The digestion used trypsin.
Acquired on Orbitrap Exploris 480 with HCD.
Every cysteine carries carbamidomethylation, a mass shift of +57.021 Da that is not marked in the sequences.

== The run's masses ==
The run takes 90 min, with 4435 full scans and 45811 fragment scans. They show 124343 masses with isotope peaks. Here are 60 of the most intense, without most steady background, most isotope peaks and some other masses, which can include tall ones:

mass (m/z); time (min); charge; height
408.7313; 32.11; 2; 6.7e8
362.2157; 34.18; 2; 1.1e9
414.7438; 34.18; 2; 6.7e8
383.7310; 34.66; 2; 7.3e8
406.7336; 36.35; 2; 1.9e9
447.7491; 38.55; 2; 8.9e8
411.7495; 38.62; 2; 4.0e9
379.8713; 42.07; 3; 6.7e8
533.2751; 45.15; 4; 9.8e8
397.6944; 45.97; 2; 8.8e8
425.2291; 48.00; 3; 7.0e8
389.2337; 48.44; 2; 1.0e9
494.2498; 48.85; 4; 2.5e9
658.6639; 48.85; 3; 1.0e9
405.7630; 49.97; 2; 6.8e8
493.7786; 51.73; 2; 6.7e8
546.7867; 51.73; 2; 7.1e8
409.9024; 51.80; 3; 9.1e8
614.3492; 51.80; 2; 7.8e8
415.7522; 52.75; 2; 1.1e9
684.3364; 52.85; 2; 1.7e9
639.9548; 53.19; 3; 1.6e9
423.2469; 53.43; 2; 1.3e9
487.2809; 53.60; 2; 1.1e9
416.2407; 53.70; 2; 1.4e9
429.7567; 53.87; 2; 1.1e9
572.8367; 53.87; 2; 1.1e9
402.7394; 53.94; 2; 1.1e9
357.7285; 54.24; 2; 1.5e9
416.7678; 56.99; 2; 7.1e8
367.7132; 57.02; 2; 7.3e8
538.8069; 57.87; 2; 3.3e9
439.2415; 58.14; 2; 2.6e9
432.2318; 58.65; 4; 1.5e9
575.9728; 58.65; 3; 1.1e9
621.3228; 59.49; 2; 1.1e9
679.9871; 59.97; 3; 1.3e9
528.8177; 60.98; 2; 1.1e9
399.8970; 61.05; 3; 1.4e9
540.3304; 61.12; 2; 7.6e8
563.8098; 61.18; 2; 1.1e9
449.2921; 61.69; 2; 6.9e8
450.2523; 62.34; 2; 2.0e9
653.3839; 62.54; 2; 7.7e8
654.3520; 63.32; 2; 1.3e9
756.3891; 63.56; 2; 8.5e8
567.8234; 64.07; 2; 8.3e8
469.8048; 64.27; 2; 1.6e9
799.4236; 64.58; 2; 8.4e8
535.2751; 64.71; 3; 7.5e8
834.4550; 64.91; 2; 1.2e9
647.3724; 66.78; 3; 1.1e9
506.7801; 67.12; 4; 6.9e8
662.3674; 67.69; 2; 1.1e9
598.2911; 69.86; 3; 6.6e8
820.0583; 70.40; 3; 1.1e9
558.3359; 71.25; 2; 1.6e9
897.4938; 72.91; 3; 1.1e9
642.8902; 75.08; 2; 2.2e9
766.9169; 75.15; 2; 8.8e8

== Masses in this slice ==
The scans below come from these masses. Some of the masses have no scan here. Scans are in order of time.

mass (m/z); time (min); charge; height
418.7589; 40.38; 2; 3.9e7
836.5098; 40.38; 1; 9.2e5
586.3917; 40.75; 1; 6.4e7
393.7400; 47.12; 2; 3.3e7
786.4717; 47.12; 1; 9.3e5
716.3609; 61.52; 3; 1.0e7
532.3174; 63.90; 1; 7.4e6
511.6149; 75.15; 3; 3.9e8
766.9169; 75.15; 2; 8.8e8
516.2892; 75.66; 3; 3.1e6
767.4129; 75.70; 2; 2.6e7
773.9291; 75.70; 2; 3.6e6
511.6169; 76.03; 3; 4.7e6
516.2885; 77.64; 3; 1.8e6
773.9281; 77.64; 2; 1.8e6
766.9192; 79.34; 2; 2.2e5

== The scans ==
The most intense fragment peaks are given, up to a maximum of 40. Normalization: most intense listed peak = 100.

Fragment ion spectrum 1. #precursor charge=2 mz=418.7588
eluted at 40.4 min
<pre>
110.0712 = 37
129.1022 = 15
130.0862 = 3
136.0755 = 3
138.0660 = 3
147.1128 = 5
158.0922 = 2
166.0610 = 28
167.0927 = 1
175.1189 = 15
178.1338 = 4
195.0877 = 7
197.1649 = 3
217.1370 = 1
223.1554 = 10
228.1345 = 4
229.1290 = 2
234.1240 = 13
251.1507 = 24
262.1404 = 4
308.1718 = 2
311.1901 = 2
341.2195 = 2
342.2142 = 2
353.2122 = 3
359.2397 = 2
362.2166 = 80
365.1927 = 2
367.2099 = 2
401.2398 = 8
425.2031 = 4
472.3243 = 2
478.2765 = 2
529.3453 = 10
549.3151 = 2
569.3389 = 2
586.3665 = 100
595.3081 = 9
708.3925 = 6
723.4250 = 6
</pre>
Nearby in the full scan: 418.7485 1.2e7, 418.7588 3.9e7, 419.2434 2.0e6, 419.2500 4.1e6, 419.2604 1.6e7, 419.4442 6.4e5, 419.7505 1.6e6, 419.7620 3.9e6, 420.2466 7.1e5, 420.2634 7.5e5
Candidate: IHGGILAR
Confidence in the match: 0.99
Explained peaks:
y1	175.1189
y3	359.2397
y4	472.3243
y5	529.3453
y6	586.3665
y7	723.4250
y7²⁺	362.2166
b2	251.1507
b3	308.1718
b4	365.1927
b5	478.2765
y1-NH3	158.0922
y2-NH3	229.1290
y3-NH3	342.2142
y6-NH3	569.3389
a2	223.1554
HG-CO internal	167.0927
HG internal	195.0877
GGI internal	228.1345
GGIL internal	341.2195
imm H	110.0712

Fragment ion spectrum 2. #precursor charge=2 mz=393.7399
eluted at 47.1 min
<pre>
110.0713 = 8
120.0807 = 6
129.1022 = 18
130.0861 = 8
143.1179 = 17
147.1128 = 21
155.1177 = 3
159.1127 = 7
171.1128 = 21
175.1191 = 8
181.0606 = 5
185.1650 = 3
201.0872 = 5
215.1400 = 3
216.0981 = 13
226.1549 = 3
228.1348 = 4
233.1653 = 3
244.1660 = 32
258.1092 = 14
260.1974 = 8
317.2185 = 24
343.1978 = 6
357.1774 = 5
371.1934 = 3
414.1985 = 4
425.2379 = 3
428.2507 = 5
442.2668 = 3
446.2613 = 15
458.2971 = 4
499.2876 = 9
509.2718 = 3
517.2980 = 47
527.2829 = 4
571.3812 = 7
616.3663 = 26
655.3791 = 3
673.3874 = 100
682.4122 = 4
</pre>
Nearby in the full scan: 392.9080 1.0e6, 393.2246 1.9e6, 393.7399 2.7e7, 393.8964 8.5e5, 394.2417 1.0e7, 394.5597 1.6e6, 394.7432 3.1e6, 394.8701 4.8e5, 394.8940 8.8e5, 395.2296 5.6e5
Candidate: LGVAEGLK
Confidence in the match: 0.99
Explained peaks:
y1	147.1128
y2	260.1974
y3	317.2185
y4	446.2613
y5	517.2980
y6	616.3663
y7	673.3874
b2	171.1128
b6	527.2829
y1-H2O	129.1022
y1-NH3	130.0861
y4-H2O	428.2507
y5-H2O	499.2876
y7-H2O	655.3791
b6-H2O	509.2718
a2	143.1179
AE internal	201.0872
GVA internal	228.1348
AEG internal	258.1092
GVAE internal	357.1774
AEGL internal	371.1934

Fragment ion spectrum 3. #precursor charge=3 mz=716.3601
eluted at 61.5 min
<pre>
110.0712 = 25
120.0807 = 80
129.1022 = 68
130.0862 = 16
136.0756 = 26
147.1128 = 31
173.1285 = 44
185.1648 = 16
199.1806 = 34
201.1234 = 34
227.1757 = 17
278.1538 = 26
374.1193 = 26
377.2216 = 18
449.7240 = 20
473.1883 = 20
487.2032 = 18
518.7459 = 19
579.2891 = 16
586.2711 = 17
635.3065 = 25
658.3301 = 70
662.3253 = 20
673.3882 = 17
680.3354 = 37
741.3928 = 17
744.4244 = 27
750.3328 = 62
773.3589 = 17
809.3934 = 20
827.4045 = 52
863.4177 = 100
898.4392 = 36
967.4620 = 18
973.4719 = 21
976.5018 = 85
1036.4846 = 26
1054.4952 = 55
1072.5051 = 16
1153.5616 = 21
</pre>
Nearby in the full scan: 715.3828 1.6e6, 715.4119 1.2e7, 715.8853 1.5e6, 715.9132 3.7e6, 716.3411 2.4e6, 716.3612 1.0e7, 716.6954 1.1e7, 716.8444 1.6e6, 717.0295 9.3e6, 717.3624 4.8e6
Candidate: no confident match

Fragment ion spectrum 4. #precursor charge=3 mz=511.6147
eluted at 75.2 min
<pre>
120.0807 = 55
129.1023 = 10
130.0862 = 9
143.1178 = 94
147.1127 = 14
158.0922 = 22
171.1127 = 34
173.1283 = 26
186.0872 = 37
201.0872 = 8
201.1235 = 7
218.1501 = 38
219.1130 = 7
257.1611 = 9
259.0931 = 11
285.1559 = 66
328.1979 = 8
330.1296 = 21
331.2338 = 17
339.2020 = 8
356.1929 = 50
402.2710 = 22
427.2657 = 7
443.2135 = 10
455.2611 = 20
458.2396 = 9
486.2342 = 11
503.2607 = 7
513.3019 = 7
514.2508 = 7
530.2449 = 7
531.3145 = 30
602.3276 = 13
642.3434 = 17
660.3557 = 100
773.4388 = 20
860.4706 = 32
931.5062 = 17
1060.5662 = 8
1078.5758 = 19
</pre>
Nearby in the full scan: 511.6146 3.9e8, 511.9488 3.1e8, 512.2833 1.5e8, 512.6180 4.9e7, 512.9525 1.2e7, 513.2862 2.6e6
Candidate: AVNAVFASIEEALAK
Confidence in the match: 0.99
Explained peaks:
y1	147.1127
y2	218.1501
y3	331.2338
y4	402.2710
y5	531.3145
y6	660.3557
y7	773.4388
y8	860.4706
y9	931.5062
y10	1078.5758
b2	171.1127
b3	285.1559
b4	356.1929
b5	455.2611
b6	602.3276
y1-H2O	129.1023
y1-NH3	130.0862
y2-NH3	201.1235
y5-H2O	513.3019
y6-H2O	642.3434
y10-H2O	1060.5662
a2	143.1178
a3	257.1611
a4	328.1979
a5	427.2657
NA-CO internal	158.0922
NA internal	186.0872
EA internal	201.0872
FA internal	219.1130
EE internal	259.0931
EEA internal	330.1296
IEEA internal	443.2135
imm F	120.0807

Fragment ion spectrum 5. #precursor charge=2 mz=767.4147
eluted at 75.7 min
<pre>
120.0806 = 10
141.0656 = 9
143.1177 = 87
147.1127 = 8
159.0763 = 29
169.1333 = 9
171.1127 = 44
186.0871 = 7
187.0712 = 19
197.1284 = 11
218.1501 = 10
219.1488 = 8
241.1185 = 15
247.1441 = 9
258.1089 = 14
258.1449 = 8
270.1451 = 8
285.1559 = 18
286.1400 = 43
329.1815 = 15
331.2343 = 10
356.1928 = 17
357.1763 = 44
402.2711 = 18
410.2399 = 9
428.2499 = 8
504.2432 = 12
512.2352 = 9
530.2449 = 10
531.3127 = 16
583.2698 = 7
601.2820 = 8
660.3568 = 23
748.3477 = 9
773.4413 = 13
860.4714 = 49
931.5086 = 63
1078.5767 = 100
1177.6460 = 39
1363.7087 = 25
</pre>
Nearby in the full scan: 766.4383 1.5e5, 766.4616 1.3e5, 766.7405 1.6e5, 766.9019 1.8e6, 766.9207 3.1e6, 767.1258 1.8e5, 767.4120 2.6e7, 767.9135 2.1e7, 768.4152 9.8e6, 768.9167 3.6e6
Compared with scan 4, the neutral mass is about 0.99 Da heavier. The peaks in common include scan 4's y3, y4, y5, y6, y7, y8, y9 and y10. Moved by the same mass: that scan's b3 to 286.1400, b4 to 357.1763.
Candidate: AVN(deam)AVFASIEEALAK
Confidence in the match: 0.98
Explained peaks:
y1	147.1127
y2	218.1501
y3	331.2343
y4	402.2711
y5	531.3127
y6	660.3568
y7	773.4413
y8	860.4714
y9	931.5086
y10	1078.5767
y11	1177.6460
y13	1363.7087
b2	171.1127
b3	286.1400
b4	357.1763
a2	143.1177
a3	258.1449
a4	329.1815
AS-H2O internal	141.0656
AS internal	159.0763
N(deam)A internal	187.0712
VF-CO internal	219.1488
VF internal	247.1441
imm F	120.0806

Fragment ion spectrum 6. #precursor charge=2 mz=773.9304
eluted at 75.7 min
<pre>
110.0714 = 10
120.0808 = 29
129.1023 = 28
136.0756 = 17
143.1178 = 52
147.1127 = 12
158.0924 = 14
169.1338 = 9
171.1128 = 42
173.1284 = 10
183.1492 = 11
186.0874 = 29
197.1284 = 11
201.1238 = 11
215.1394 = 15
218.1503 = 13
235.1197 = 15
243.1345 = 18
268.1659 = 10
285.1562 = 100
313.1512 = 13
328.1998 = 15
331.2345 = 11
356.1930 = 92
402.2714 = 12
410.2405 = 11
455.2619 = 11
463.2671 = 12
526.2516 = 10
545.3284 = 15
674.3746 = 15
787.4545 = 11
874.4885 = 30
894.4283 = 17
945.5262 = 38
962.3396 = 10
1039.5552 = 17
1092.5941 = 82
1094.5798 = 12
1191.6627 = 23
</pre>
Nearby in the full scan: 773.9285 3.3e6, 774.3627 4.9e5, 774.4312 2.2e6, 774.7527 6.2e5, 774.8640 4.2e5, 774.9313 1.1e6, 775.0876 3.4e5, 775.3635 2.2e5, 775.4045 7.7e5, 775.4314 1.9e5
Compared with scan 4, this peptide measures about 14.02 Da heavier. Recurring here: that scan's b2, b3, b4, b5, y1, y2, y3 and y4. Shifted by that mass: scan 4's y5 to 545.3284, y6 to 674.3746, y7 to 787.4545, y8 to 874.4885, y9 to 945.5262.
Candidate: AVNAVFASIEE(me)ALAK
Confidence in the match: 0.85
Runners-up: other [0.15]
Explained peaks:
y1	147.1127
y2	218.1503
y3	331.2345
y4	402.2714
y5	545.3284
y6	674.3746
y7	787.4545
y8	874.4885
y9	945.5262
y10	1092.5941
y11	1191.6627
b2	171.1128
b3	285.1562
b4	356.1930
b5	455.2619
y1-H2O	129.1023
y2-NH3	201.1238
a2	143.1178
a4	328.1998
NA-CO internal	158.0924
NA internal	186.0874
IE-CO internal	215.1394
IE internal	243.1345
imm F	120.0808

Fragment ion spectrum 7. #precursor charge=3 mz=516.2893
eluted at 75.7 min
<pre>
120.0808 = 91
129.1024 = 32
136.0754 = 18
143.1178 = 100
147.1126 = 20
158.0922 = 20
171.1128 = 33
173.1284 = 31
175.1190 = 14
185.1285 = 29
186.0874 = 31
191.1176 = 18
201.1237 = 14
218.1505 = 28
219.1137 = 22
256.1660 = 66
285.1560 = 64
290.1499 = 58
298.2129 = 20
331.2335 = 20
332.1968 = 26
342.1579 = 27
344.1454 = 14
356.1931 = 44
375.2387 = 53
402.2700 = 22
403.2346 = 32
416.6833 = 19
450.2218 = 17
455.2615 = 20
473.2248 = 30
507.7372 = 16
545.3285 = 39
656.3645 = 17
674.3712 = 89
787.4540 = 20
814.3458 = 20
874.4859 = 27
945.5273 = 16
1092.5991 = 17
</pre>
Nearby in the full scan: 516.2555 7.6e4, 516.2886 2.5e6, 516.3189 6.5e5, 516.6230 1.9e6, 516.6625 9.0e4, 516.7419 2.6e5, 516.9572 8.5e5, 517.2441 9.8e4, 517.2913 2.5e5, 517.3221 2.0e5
The same neutral mass as scan 6, at another charge and at about the same time. Recurring here: that scan's y3, y4, y5, y6, y7, y8, y9 and y10.
Candidate: AVNAVFASIEE(me)ALAK
Confidence in the match: 0.90
Explained peaks:
y1	147.1126
y2	218.1505
y3	331.2335
y4	402.2700
y5	545.3285
y6	674.3712
y7	787.4540
y8	874.4859
y9	945.5273
y10	1092.5991
b2	171.1128
b3	285.1560
b4	356.1931
b5	455.2615
y1-H2O	129.1024
y2-NH3	201.1237
y6-H2O	656.3645
a2	143.1178
NA-CO internal	158.0922
AL internal	185.1285
NA internal	186.0874
FA-CO internal	191.1176
FA internal	219.1137
ALA internal	256.1660
EE(me)A internal	344.1454
SIEE(me) internal	473.2248
imm F	120.0808

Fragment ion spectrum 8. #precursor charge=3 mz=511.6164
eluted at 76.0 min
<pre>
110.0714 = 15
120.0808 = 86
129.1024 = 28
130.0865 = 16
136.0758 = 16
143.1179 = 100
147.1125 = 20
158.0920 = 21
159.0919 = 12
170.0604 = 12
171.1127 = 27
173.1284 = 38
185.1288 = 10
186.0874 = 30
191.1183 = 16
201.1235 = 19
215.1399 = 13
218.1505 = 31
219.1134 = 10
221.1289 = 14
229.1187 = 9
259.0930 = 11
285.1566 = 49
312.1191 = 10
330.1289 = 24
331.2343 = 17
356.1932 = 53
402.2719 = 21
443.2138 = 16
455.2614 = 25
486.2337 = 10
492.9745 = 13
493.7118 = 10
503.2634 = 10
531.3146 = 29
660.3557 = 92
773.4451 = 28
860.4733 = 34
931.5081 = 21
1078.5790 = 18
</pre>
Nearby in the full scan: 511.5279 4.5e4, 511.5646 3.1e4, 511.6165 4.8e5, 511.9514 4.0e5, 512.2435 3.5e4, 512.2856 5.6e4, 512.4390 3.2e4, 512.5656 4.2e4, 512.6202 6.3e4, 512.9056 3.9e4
Same precursor as scan 4. Shared peaks include scan 4's y3, y4, y5, y6, y7, y8, y9 and y10.
Candidate: AVNAVFASIEEALAK
Confidence in the match: 0.99
Explained peaks:
y1	147.1125
y2	218.1505
y3	331.2343
y4	402.2719
y5	531.3146
y6	660.3557
y7	773.4451
y8	860.4733
y9	931.5081
y10	1078.5790
b2	171.1127
b3	285.1566
b4	356.1932
b5	455.2614
y1-H2O	129.1024
y1-NH3	130.0865
y2-NH3	201.1235
a2	143.1179
NA-CO internal	158.0920
AL internal	185.1288
NA internal	186.0874
FA-CO internal	191.1183
FA internal	219.1134
EE internal	259.0930
EEA-H2O internal	312.1191
EEA internal	330.1289
IEEA internal	443.2138
imm F	120.0808

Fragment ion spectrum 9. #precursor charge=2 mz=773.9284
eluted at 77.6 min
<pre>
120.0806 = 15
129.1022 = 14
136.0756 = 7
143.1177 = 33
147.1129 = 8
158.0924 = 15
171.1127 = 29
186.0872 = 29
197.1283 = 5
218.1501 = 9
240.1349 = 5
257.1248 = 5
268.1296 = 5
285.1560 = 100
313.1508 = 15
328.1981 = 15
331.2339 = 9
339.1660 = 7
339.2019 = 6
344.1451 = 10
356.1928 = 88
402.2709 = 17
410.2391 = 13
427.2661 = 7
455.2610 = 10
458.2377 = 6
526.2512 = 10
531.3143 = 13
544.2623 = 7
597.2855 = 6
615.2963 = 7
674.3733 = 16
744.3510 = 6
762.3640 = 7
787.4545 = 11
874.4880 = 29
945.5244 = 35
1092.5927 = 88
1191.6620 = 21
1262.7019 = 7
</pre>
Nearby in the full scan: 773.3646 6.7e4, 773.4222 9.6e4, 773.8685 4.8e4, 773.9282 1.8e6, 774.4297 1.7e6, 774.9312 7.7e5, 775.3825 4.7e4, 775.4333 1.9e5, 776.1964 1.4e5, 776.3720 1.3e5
Same neutral mass as scan 7, in a different charge state, but 2 min later. A modification may sit on another residue here, which would move the fragments between the two sites. Shared peaks include that scan's y2, y3, y4, y6, y7, y8, y9 and y10.
Candidate: AVNAVFASIE(me)EALAK
Confidence in the match: 0.85
Runners-up: other [0.15]
Explained peaks:
y1	147.1129
y2	218.1501
y3	331.2339
y4	402.2709
y5	531.3143
y6	674.3733
y7	787.4545
y8	874.4880
y9	945.5244
y10	1092.5927
y11	1191.6620
y12	1262.7019
b2	171.1127
b3	285.1560
b4	356.1928
b5	455.2610
y1-H2O	129.1022
b3-NH3	268.1296
b4-NH3	339.1660
a2	143.1177
a4	328.1981
a5	427.2661
NA-CO internal	158.0924
NA internal	186.0872
E(me)EA internal	344.1451
imm F	120.0806

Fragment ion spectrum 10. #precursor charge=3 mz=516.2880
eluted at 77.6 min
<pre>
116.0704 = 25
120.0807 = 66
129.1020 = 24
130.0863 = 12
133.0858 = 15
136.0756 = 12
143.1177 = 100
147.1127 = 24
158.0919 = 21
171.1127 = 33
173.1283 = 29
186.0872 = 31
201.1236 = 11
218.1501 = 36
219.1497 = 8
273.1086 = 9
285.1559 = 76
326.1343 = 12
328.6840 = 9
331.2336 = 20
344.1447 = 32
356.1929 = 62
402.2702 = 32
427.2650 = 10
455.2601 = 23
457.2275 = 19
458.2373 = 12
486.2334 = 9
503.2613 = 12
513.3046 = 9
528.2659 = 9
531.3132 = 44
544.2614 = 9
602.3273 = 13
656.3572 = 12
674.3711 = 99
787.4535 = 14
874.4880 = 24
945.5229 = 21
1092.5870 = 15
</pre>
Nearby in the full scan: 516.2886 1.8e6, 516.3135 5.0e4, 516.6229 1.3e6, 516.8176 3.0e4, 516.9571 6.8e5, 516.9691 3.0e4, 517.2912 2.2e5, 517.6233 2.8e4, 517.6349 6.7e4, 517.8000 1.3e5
Same neutral mass as scan 9, at another charge and at about the same time. Recurring here: that scan's y3, y4, y5, y6, y7, y8, y9 and y10.
Candidate: AVNAVFASIE(me)EALAK
Confidence in the match: 0.90
Explained peaks:
y1	147.1127
y2	218.1501
y3	331.2336
y4	402.2702
y5	531.3132
y6	674.3711
y7	787.4535
y8	874.4880
y9	945.5229
y10	1092.5870
b2	171.1127
b3	285.1559
b4	356.1929
b5	455.2601
b6	602.3273
y1-H2O	129.1020
y1-NH3	130.0863
y2-NH3	201.1236
y5-H2O	513.3046
y6-H2O	656.3572
y6-H2O²⁺	328.6840
a2	143.1177
a5	427.2650
NA-CO internal	158.0919
NA internal	186.0872
E(me)E internal	273.1086
E(me)EA-H2O internal	326.1343
E(me)EA internal	344.1447
IE(me)EA internal	457.2275
imm F	120.0807

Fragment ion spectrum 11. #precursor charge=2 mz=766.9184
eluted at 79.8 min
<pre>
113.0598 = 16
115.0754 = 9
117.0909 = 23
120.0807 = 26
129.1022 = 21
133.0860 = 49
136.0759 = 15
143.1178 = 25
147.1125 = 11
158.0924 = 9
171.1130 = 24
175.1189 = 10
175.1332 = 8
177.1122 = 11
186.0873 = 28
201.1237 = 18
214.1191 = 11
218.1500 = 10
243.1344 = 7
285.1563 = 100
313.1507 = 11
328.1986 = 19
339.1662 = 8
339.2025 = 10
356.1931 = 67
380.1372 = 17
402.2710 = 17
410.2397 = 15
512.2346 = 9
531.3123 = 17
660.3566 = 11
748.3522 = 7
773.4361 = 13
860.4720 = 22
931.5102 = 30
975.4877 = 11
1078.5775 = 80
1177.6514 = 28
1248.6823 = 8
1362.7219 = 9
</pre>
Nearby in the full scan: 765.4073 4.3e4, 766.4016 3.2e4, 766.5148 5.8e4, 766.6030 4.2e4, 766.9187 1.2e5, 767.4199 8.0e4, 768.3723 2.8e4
Same neutral mass as scan 4, at another charge, but 5 min later. The peaks in common include that scan's y2, y4, y5, y6, y7, y8, y9 and y10.
Candidate: AVNAVFASIEEALAK
Confidence in the match: 0.99
Explained peaks:
y1	147.1125
y2	218.1500
y4	402.2710
y5	531.3123
y6	660.3566
y7	773.4361
y8	860.4720
y9	931.5102
y10	1078.5775
y11	1177.6514
y12	1248.6823
y13	1362.7219
b2	171.1130
b3	285.1563
b4	356.1931
y1-H2O	129.1022
y2-NH3	201.1237
b4-NH3	339.1662
a2	143.1178
a4	328.1986
NA-CO internal	158.0924
NA internal	186.0873
VN internal	214.1191
IE internal	243.1344
imm F	120.0807

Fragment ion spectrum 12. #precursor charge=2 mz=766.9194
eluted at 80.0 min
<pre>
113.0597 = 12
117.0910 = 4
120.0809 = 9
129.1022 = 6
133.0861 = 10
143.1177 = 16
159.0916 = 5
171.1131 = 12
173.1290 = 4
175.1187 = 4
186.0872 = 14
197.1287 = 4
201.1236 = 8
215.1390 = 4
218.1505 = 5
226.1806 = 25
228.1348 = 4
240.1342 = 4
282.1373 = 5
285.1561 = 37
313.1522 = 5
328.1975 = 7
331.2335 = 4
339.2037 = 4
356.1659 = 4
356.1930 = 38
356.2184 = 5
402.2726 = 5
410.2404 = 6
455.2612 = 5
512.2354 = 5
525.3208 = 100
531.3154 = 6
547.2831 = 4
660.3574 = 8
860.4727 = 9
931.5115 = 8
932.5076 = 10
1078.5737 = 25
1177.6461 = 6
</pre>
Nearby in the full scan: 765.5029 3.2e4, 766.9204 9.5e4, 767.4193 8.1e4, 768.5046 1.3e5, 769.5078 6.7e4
The same neutral mass as scan 4, at another charge, but 5 min later. Recurring here: scan 4's y2, y3, y4, y5, y6, y8, y9 and y10.
Candidate: AVNAVFASIEEALAK
Confidence in the match: 0.99
Explained peaks:
y2	218.1505
y3	331.2335
y4	402.2726
y5	531.3154
y6	660.3574
y8	860.4727
y9	931.5115
y10	1078.5737
y11	1177.6461
b2	171.1131
b3	285.1561
b4	356.1930
b5	455.2612
y1-H2O	129.1022
y2-NH3	201.1236
a2	143.1177
a4	328.1975
NA internal	186.0872
imm F	120.0809
y9 isotope	932.5076

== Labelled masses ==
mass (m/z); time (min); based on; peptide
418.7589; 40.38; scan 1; IHGGILAR
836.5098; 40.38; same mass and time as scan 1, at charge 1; IHGGILAR
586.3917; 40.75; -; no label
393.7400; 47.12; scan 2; LGVAEGLK
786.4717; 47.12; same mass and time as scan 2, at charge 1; LGVAEGLK
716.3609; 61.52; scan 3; no label
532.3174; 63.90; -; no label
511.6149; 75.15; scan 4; AVNAVFASIEEALAK
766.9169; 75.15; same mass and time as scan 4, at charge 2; AVNAVFASIEEALAK
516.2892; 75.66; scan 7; AVNAVFASIEE(me)ALAK
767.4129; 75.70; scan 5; AVN(deam)AVFASIEEALAK
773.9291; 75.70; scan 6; AVNAVFASIEE(me)ALAK
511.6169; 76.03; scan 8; AVNAVFASIEEALAK
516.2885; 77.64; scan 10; AVNAVFASIE(me)EALAK
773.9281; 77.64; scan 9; AVNAVFASIE(me)EALAK
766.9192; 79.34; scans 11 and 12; AVNAVFASIEEALAK